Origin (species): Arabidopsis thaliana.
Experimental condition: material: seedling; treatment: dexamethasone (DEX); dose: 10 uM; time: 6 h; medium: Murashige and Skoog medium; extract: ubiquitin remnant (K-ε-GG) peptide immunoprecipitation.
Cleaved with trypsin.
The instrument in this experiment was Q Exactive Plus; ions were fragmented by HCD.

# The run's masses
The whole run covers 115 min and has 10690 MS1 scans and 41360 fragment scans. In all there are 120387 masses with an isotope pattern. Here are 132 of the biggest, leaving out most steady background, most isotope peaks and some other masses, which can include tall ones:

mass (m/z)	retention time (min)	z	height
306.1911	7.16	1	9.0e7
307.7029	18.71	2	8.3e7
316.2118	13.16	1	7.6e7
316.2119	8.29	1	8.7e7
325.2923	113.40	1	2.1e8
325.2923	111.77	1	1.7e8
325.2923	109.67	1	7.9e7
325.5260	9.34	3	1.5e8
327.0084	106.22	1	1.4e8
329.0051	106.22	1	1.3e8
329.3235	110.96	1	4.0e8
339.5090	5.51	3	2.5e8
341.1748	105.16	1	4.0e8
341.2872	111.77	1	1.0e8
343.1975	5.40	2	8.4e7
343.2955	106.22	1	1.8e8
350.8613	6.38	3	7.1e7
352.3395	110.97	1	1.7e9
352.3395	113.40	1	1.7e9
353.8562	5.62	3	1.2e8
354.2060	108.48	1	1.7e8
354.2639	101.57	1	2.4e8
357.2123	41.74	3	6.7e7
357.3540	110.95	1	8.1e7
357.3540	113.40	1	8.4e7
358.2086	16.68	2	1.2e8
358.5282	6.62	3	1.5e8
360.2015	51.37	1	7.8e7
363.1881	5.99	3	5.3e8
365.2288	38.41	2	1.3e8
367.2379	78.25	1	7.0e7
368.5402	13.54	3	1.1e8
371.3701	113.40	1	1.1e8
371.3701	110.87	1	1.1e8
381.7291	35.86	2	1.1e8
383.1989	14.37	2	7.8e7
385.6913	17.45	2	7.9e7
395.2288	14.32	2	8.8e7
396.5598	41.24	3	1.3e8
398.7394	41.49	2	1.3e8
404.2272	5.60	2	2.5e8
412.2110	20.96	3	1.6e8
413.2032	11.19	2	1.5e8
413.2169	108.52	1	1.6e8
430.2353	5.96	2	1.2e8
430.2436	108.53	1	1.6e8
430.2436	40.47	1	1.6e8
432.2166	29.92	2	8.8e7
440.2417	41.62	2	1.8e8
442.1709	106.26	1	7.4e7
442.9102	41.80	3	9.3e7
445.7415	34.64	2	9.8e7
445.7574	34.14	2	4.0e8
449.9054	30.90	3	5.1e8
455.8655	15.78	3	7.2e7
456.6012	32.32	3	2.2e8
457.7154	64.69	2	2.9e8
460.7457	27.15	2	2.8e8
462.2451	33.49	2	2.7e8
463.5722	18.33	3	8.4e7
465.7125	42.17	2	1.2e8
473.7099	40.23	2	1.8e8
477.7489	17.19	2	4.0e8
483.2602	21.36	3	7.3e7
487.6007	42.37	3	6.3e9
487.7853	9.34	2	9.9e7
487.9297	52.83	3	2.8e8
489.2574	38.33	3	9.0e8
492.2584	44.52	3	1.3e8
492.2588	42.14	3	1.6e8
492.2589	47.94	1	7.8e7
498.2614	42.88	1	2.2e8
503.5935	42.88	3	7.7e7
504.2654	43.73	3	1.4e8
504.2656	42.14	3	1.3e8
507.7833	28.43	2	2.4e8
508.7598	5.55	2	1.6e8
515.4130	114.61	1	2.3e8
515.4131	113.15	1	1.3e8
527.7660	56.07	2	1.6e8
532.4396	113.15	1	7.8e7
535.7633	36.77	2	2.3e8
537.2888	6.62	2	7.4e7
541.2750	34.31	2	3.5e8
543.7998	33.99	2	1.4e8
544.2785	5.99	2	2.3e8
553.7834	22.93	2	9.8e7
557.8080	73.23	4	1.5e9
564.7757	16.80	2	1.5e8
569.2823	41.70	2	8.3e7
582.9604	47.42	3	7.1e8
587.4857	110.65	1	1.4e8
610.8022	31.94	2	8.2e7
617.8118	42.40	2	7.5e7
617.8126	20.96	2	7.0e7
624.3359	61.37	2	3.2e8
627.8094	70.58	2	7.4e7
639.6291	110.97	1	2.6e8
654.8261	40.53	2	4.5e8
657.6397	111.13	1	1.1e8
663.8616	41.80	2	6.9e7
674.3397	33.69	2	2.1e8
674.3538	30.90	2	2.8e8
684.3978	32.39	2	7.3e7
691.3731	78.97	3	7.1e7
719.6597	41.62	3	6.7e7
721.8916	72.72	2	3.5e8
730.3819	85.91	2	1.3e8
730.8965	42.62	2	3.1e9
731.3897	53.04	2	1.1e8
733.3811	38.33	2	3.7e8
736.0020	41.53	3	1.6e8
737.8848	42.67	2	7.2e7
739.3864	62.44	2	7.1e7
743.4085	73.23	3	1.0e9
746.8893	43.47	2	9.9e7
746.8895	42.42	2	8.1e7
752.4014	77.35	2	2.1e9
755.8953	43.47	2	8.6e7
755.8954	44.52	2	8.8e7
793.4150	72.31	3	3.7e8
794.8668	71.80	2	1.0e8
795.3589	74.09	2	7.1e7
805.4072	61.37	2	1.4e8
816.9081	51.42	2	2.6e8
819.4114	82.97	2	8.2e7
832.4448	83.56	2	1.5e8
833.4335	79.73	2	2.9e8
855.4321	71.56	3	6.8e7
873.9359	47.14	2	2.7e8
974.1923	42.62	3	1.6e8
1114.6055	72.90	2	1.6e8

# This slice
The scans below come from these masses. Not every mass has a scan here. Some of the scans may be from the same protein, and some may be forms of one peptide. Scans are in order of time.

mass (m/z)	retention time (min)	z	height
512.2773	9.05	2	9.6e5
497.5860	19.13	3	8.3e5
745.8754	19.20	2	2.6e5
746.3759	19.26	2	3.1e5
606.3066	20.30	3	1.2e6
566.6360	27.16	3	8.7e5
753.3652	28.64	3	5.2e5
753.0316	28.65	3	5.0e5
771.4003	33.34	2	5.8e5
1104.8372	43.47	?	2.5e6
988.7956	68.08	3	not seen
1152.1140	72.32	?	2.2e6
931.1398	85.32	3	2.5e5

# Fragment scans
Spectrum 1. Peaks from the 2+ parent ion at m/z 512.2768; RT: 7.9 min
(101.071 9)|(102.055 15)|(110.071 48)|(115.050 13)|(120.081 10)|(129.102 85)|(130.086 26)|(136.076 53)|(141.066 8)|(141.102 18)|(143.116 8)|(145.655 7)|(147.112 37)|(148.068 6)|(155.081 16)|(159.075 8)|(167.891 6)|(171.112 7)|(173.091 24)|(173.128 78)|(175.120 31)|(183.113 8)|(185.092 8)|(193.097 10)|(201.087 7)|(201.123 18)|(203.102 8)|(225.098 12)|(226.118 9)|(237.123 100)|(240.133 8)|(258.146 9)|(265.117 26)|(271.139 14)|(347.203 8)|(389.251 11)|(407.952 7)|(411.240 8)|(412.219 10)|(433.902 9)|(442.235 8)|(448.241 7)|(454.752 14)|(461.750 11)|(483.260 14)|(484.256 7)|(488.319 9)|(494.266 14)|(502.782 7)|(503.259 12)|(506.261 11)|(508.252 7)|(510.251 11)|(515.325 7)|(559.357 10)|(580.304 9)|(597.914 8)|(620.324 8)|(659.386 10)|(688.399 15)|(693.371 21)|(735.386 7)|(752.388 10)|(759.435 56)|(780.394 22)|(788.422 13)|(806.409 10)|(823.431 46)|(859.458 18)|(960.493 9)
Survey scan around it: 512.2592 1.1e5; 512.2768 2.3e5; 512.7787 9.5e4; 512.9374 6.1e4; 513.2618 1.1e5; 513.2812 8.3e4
Interpreted peaks:
147.112  y1+
389.251  y2+
488.319  y3+
559.357  y4+
688.399  y5+
759.435  y6+
461.750  y7++
265.117  b2+
129.102  y1-H2O+
130.086  y1-NH3+
237.123  a2+
102.055  imm(E)
136.076  imm(Y)
Proposed peptides:
1) TYAEAVK(gg)K (confidence 0.99)

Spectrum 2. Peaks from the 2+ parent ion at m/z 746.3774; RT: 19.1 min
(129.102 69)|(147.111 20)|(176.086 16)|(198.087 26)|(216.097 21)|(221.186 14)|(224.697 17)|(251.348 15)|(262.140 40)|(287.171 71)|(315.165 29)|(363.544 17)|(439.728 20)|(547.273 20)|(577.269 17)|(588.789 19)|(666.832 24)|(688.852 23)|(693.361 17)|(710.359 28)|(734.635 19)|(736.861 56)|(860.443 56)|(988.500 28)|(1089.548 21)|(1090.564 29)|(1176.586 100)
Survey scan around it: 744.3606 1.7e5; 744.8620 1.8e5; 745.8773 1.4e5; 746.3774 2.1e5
Interpreted peaks:
147.111  y1+
262.140  y2+
547.273  y5+
860.443  y7+
988.500  y8+
1089.548  y9+
1176.586  y10+
588.789  y10++
666.832  y12++
710.359  y13++
216.097  b3+
315.165  b4+
129.102  y1-H2O+
198.087  b3-H2O+
287.171  a4+
736.861  precursor-H2O++
Proposed peptides:
1) ASGVSTQAK(gg)DAVDK as its M+1 isotope (confidence 0.99)

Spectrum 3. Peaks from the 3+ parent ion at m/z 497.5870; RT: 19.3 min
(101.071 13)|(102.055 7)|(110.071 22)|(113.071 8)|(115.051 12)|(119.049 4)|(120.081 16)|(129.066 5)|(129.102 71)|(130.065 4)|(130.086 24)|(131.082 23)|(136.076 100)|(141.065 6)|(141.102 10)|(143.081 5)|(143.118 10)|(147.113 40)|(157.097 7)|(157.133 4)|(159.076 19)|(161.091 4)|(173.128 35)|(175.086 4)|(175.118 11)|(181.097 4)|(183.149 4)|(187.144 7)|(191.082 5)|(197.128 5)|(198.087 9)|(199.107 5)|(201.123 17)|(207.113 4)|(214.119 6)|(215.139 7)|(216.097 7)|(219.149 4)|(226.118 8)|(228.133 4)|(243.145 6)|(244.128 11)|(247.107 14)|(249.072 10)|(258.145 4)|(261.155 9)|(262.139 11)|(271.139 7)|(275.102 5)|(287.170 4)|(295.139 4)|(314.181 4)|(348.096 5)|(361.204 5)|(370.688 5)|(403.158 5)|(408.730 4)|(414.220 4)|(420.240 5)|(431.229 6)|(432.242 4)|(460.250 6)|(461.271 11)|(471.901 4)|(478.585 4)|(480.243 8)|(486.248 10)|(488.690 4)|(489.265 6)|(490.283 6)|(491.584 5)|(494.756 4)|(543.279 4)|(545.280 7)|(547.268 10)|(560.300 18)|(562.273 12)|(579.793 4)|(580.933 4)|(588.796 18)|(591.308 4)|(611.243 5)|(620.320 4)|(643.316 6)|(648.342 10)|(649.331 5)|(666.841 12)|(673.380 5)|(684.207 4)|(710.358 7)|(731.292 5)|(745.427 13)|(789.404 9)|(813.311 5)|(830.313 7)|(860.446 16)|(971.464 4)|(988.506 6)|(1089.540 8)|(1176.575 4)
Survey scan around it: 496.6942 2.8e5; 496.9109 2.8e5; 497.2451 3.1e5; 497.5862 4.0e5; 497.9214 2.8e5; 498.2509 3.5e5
Interpreted peaks:
147.113  y1+
262.139  y2+
361.204  y3+
432.242  y4+
547.268  y5+
789.404  y6+
860.446  y7+
988.506  y8+
494.756  y8++
545.280  y9++
1176.575  y10+
588.796  y10++
666.841  y12++
710.358  y13++
159.076  b2+
216.097  b3+
129.102  y1-H2O+
130.086  y1-NH3+
244.128  y2-H2O+
486.248  y8-NH3++
579.793  y10-H2O++
141.065  b2-H2O+
198.087  b3-H2O+
131.082  a2+
491.584  precursor-H2O+++
101.071  imm(Q)
Proposed peptides:
1) ASGVSTQAK(gg)DAVDK (confidence 0.99)

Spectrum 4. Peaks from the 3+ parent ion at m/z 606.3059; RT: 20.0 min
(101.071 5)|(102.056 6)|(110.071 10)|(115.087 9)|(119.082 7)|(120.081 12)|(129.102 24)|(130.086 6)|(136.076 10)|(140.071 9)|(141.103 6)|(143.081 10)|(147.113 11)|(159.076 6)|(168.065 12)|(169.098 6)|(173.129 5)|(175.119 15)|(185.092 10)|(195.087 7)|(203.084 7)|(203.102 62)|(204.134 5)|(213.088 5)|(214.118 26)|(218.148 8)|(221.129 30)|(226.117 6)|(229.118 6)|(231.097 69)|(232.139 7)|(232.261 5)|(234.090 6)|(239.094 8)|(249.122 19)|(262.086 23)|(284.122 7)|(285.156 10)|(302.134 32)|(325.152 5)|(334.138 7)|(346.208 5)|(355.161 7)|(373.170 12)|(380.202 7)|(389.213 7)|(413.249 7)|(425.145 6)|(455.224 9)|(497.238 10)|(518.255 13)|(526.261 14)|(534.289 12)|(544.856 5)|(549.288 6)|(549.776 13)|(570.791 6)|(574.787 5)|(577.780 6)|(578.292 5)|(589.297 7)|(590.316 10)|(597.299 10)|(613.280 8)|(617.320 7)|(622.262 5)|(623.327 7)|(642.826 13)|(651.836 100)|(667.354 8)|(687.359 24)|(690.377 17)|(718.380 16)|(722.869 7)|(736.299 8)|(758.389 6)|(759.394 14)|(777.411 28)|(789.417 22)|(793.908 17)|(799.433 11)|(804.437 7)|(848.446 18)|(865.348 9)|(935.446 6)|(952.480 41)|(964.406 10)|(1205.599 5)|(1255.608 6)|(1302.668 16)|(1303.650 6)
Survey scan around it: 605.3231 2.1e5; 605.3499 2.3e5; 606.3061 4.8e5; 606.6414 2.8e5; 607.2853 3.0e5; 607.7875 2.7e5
Interpreted peaks:
147.113  y1+
218.148  y2+
346.208  y3+
534.289  y5+
690.377  y7+
777.411  y8+
389.213  y8++
848.446  y9+
1205.599  y11+
1302.668  y12+
651.836  y12++
687.359  y13++
722.869  y14++
758.389  y15++
793.908  y16++
231.097  b2+
302.134  b3+
373.170  b4+
129.102  y1-H2O+
130.086  y1-NH3+
759.394  y8-H2O+
380.202  y8-H2O++
642.826  y12-H2O++
213.088  b2-H2O+
284.122  b3-H2O+
355.161  b4-H2O+
497.238  b6-H2O+
203.102  a2+
115.087  int AA-CO
141.103  int AP-CO
143.081  int AA
159.076  int AS
169.098  int AP
214.118  int AAA
285.156  int AAAA
455.224  int PDK(gg)
526.261  int APDK(gg)
101.071  imm(Q)
102.056  imm(E)
Proposed peptides:
1) TEAAAAPDK(gg)ASGVSTQAK (confidence 0.99)

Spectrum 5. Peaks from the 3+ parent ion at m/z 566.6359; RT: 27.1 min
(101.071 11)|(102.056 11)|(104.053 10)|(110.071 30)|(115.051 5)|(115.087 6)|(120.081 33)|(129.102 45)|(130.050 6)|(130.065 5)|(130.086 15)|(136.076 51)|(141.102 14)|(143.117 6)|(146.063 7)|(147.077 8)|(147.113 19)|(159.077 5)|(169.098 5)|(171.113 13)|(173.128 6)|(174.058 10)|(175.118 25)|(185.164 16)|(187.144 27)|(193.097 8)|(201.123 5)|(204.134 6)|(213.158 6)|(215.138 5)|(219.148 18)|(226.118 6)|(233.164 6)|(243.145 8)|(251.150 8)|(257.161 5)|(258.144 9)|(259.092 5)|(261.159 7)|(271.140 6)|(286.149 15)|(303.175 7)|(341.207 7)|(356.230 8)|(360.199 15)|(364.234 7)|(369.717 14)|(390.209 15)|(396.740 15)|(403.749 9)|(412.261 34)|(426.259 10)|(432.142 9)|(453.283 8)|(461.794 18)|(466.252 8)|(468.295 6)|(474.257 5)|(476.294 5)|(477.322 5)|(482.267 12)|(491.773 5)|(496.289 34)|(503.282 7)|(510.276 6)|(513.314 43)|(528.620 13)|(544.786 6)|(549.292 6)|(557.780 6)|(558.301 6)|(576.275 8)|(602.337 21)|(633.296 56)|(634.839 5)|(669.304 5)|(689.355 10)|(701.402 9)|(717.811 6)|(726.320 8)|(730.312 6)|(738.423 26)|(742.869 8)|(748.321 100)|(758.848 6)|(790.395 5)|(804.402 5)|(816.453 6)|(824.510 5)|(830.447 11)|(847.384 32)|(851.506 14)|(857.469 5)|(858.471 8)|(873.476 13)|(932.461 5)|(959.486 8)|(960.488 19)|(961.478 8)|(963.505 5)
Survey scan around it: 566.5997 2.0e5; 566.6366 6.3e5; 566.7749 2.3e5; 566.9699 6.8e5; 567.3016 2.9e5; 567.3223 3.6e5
Interpreted peaks:
175.118  y1+
303.175  y2+
390.209  y3+
576.275  y5+
633.296  y6+
748.321  y7+
847.384  y8+
960.488  y9+
286.149  b2+
496.289  b4+
738.423  b5+
369.717  b5++
851.506  b6+
426.259  b6++
730.312  y7-H2O+
689.355  b12-H2O++
468.295  a4+
453.283  int PLK(gg)
101.071  imm(Q)
102.056  imm(E)
Proposed peptides:
1) REPLK(gg)LVDGGESQR (confidence 0.99)

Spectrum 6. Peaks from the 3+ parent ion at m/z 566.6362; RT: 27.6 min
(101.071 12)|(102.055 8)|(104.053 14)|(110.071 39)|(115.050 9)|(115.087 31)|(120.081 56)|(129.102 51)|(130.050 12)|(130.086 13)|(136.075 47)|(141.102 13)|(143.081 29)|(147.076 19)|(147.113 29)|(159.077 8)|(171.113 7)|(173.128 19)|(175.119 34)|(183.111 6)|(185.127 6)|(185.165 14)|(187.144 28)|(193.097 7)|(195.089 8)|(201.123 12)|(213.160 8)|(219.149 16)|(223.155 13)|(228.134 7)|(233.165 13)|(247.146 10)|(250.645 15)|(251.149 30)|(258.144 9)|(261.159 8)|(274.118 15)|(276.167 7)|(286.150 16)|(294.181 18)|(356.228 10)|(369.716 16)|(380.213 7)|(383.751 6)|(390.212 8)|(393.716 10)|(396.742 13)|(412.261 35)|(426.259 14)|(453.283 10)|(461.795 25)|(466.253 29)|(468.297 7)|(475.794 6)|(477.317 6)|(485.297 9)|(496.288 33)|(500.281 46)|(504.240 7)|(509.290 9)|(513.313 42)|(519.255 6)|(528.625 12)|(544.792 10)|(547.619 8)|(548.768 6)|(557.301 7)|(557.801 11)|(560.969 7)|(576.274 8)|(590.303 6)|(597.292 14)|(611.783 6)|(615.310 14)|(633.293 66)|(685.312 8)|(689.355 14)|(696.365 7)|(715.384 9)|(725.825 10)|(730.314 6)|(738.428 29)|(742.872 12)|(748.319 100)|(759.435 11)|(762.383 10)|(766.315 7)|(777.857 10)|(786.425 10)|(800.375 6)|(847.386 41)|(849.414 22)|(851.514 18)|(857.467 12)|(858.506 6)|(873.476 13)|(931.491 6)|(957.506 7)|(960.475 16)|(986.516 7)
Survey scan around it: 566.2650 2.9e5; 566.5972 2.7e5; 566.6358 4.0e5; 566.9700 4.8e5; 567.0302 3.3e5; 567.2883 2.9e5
The same precursor as scan 5. Shared peaks include that scan's b6++, y1+, y3+, y5+, y6+, y7+, y8+ and y9+.
Interpreted peaks:
175.119  y1+
390.212  y3+
519.255  y4+
576.274  y5+
633.293  y6+
748.319  y7+
847.386  y8+
960.475  y9+
286.150  b2+
496.288  b4+
738.428  b5+
369.716  b5++
851.514  b6+
426.259  b6++
475.794  b7++
762.383  b13++
730.314  y7-H2O+
689.355  b12-H2O++
468.297  a4+
560.969  precursor-NH3+++
453.283  int PLK(gg)
101.071  imm(Q)
102.055  imm(E)
Proposed peptides:
1) REPLK(gg)LVDGGESQR (confidence 0.99)

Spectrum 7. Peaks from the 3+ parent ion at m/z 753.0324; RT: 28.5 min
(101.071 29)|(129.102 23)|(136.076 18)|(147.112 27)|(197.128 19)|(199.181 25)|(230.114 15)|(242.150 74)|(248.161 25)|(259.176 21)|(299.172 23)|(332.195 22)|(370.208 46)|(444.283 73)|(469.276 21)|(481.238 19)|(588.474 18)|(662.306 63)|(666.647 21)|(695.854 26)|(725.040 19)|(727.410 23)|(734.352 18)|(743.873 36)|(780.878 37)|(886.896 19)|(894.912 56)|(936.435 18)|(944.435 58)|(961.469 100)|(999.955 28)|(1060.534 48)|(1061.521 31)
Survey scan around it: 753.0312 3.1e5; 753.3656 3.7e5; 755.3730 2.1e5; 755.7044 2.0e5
Interpreted peaks:
147.112  y1+
332.195  y4+
662.306  y7+
961.469  y9+
481.238  y9++
1060.534  y10+
894.912  y17++
944.435  y18++
242.150  b3+
370.208  b4+
469.276  b5+
129.102  y1-H2O+
999.955  y19-NH3++
101.071  a2+
299.172  int GLQ
Proposed peptides:
1) AGLQVDNGANEQVGK(gg)SDQGGAK (confidence 0.90)

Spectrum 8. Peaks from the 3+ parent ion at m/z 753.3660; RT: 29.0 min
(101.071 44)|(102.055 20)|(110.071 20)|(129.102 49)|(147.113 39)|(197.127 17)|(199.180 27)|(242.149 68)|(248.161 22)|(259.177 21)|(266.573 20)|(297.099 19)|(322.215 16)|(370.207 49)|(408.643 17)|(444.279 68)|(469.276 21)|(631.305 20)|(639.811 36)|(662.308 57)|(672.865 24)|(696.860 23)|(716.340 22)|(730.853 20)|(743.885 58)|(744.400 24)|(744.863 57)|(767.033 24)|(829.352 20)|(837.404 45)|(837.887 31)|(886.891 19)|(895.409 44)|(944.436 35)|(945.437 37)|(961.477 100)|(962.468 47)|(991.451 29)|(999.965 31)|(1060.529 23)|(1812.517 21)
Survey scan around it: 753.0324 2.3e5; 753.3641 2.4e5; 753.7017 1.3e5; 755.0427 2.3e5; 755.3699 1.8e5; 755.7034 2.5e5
Interpreted peaks:
147.113  y1+
662.308  y7+
961.477  y9+
1060.529  y10+
716.340  y13++
837.404  y16++
944.436  y18++
242.149  b3+
370.207  b4+
469.276  b5+
129.102  y1-H2O+
999.965  y19-NH3++
101.071  a2+
102.055  imm(E)
Proposed peptides:
1) AGLQVDNGANEQVGK(gg)SDQGGAK as its M+1 isotope (confidence 0.65)
2) AGLQVDN(deam)GANEQVGK(gg)SDQGGAK (confidence 0.20)
The 1 Da shift has two readings: isotope or deamidation.

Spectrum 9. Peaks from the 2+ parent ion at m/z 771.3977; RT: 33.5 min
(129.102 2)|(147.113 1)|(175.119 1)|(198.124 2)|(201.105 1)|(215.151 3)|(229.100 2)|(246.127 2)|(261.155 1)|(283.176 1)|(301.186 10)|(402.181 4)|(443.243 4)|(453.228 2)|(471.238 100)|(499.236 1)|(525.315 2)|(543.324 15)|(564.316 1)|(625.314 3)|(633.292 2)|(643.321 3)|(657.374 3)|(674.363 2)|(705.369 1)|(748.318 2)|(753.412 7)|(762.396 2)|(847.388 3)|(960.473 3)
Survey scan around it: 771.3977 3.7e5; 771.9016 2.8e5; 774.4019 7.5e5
Compared with scan 5, the neutral mass is about 156.11 Da lighter. Recurring here: scan 5's y1+, y6+, y7+, y8+ and y9+.
Interpreted peaks:
175.119  y1+
633.292  y6+
748.318  y7+
847.388  y8+
960.473  y9+
564.316  b4-H2O+
762.396  precursor-H2O++
Proposed peptides:
1) EPLK(gg)LVDGGESQR (confidence 0.90)

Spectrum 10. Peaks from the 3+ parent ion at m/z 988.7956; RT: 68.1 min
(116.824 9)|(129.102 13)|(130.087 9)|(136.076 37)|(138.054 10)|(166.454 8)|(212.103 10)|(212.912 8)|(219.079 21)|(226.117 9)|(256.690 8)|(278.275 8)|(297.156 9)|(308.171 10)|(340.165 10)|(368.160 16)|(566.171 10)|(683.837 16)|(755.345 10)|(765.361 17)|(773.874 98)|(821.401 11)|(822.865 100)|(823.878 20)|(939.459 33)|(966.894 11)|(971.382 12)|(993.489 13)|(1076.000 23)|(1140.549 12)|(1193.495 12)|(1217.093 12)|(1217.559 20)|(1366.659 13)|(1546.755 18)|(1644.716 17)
Interpreted peaks:
993.489  y9+
1140.549  y10+
1366.659  y12+
683.837  y12++
368.160  b3+
129.102  y1-H2O+
130.087  y1-NH3+
340.165  a3+
136.076  imm(Y)
Proposed peptides:
1) FGYYPGGAPGSYPAPNPEFSTGNK(gg)TGSK as its M+2 isotope (confidence 0.35)
2) FGYYPGGAPGSYPAPN(deam)PEFSTGNK(gg)TGSK as its M+1 isotope (confidence 0.20)
The 1 Da shift has two readings: isotope or deamidation.

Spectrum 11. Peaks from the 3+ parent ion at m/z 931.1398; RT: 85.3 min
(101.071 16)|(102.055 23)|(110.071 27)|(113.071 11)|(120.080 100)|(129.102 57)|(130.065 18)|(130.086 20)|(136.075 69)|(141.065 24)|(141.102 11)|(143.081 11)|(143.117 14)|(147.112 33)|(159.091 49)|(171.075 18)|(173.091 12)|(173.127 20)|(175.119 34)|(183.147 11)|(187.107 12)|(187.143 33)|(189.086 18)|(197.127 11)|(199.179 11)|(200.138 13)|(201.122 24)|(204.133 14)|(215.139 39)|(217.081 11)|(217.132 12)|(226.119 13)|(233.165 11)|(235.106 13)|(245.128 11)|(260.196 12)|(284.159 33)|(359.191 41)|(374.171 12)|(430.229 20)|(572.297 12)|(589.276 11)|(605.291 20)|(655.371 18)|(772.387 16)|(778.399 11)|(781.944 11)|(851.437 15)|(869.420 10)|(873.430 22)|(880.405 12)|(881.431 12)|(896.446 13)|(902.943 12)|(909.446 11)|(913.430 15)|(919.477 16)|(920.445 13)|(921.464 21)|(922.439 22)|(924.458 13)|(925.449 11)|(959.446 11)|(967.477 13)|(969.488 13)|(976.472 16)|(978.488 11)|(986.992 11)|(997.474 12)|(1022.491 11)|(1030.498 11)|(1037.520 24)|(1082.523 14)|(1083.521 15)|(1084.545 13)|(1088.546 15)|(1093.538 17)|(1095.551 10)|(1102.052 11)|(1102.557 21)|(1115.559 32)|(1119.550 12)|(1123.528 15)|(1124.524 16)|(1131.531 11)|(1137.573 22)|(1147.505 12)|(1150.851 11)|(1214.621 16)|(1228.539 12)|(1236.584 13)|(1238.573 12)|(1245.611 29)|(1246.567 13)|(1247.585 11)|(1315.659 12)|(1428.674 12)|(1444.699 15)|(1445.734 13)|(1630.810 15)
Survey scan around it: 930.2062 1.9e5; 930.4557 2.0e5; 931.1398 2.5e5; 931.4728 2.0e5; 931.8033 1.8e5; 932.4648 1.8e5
Interpreted peaks:
147.112  y1+
359.191  y3+
430.229  y4+
572.297  y6+
772.387  y8+
873.430  y9+
1115.559  y10+
1214.621  y11+
1315.659  y12+
1444.699  y13+
1630.810  y15+
851.437  y16++
986.992  y19++
1037.520  y20++
1102.052  y21++
1137.573  y22++
1245.611  y24++
189.086  b2+
589.276  b6+
129.102  y1-H2O+
130.086  y1-NH3+
978.488  y19-NH3++
1093.538  y21-NH3++
1236.584  y24-H2O++
171.075  b2-H2O+
284.159  b3-H2O+
925.449  precursor-NH3+++
102.055  imm(E)
1102.557  y21++ iso1
Proposed peptides:
1) STLTDAETTVAASVETVK(gg)TEAAAAPDK (confidence 0.90)

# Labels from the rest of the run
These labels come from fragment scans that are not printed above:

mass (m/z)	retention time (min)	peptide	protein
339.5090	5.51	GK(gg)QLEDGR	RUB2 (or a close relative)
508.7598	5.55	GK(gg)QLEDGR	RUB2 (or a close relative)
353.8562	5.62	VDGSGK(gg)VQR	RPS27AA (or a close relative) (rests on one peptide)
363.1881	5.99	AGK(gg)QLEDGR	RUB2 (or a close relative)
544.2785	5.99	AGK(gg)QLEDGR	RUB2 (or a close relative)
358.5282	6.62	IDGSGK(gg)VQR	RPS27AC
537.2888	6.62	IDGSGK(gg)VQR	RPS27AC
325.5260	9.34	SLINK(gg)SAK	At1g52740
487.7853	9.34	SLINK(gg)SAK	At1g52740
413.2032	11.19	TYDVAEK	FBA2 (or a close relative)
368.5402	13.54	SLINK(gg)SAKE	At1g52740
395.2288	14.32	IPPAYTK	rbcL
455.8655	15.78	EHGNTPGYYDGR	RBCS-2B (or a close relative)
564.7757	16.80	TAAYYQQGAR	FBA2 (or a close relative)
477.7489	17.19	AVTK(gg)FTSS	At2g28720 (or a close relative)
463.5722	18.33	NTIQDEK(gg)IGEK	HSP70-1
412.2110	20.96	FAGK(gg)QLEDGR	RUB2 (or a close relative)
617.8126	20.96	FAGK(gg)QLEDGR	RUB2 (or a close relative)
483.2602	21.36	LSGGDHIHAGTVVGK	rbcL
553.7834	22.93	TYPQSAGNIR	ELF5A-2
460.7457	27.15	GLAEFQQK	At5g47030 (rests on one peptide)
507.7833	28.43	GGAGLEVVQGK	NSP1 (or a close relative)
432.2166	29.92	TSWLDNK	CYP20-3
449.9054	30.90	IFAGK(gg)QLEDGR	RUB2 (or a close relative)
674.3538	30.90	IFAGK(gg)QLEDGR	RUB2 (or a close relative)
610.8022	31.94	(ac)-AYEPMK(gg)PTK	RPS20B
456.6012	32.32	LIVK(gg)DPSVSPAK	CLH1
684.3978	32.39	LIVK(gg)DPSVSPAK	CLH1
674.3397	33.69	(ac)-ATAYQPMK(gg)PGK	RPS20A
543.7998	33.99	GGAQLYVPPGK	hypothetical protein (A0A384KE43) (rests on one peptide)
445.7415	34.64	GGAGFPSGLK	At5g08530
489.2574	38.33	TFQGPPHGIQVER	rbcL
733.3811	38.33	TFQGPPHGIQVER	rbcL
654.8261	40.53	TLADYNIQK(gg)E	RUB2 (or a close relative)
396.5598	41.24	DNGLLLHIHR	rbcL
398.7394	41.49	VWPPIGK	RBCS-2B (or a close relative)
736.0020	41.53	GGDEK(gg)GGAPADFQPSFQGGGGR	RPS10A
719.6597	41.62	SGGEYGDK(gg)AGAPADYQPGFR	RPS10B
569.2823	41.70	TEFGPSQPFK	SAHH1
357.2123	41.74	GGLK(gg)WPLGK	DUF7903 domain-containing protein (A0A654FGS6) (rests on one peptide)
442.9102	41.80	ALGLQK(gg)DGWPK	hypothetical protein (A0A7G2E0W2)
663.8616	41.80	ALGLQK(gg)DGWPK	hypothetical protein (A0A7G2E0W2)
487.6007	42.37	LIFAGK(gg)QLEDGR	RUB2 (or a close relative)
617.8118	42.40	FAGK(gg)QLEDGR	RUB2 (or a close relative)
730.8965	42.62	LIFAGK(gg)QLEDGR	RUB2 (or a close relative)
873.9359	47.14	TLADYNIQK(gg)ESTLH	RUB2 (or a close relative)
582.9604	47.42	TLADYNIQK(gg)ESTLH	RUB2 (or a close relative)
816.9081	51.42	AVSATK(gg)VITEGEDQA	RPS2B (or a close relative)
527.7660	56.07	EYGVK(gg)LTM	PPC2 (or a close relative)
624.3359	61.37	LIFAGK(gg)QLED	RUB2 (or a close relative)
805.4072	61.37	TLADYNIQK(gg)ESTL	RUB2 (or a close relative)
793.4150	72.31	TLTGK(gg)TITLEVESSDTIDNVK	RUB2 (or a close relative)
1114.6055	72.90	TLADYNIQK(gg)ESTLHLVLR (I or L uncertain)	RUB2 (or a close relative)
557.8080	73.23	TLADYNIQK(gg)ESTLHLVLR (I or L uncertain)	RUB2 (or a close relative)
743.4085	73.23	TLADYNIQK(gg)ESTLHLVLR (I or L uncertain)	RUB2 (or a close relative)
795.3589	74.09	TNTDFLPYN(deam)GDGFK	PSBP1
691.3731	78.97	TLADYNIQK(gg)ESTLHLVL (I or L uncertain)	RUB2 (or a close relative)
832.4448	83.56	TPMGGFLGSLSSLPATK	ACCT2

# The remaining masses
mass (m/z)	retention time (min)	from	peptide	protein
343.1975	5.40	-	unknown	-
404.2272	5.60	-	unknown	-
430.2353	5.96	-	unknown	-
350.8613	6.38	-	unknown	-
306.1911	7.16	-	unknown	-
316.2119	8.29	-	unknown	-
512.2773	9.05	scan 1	TYAEAVK(gg)K	AXS1
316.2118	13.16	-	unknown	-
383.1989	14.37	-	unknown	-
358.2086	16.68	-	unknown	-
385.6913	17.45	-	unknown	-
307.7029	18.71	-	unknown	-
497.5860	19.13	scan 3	ASGVSTQAK(gg)DAVDK	Expressed protein (O80858)
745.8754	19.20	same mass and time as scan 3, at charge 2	ASGVSTQAK(gg)DAVDK	Expressed protein (O80858)
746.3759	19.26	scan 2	ASGVSTQAK(gg)DAVDK as its M+1 isotope	Expressed protein (O80858)
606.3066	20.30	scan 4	TEAAAAPDK(gg)ASGVSTQAK	Expressed protein (O80858)
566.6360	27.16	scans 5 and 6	REPLK(gg)LVDGGESQR	AXS1 (or a close relative)
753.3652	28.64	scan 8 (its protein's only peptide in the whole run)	AGLQVDNGANEQVGK(gg)SDQGGAK as its M+1 isotope (uncertain)	PIN7 (rests on one peptide)
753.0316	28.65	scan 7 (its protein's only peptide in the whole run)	AGLQVDNGANEQVGK(gg)SDQGGAK	PIN7 (rests on one peptide)
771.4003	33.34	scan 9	EPLK(gg)LVDGGESQR	AXS1 (or a close relative)
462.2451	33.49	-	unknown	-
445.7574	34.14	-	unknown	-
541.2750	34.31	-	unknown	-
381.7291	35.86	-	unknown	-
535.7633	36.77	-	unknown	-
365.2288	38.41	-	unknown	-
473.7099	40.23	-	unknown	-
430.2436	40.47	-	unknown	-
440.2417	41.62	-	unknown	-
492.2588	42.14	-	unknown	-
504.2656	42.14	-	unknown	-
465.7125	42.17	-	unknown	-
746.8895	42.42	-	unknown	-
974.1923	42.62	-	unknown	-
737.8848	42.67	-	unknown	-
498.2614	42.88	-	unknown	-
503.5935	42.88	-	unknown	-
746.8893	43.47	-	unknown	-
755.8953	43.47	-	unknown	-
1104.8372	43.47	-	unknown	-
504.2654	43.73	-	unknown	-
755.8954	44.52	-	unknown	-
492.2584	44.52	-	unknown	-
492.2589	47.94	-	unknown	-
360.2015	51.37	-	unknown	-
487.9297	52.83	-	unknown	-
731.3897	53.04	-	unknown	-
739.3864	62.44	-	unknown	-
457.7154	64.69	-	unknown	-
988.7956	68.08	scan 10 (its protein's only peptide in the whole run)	FGYYPGGAPGSYPAPNPEFSTGNK(gg)TGSK as its M+2 isotope (only a guess)	PIN7, if the peptide is right (rests on one peptide)
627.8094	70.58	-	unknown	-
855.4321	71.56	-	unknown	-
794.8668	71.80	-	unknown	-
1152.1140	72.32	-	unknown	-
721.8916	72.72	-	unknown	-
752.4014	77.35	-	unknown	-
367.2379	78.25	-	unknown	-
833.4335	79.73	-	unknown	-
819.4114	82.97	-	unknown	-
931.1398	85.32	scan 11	STLTDAETTVAASVETVK(gg)TEAAAAPDK	Expressed protein (O80858)
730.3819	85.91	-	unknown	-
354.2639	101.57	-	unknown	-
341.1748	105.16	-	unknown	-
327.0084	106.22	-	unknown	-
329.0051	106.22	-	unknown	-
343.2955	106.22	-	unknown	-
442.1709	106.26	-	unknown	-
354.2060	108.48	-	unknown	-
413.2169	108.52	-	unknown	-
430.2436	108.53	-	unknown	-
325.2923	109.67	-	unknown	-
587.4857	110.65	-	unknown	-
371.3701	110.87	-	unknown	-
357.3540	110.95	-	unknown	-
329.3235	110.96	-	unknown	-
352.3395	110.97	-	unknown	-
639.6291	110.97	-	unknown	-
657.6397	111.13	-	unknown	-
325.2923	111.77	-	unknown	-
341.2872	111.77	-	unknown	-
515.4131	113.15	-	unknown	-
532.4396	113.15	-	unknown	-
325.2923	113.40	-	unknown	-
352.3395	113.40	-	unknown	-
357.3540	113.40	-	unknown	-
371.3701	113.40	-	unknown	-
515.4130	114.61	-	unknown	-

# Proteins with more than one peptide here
- Scans 1, 5, 6 and 9: 3 peptides of UDP-D-apiose/UDP-D-xylose synthase 1 (AXS1, Q9ZUY6). These scans cover residues 247-260 and 374-381 of its 389 residues. 2 of the peptides could also come from a close relative.
- Scans 2, 3, 4 and 11: 3 peptides of Expressed protein (At2g30930, O80858). These scans cover residues 43-83 of its 164 residues.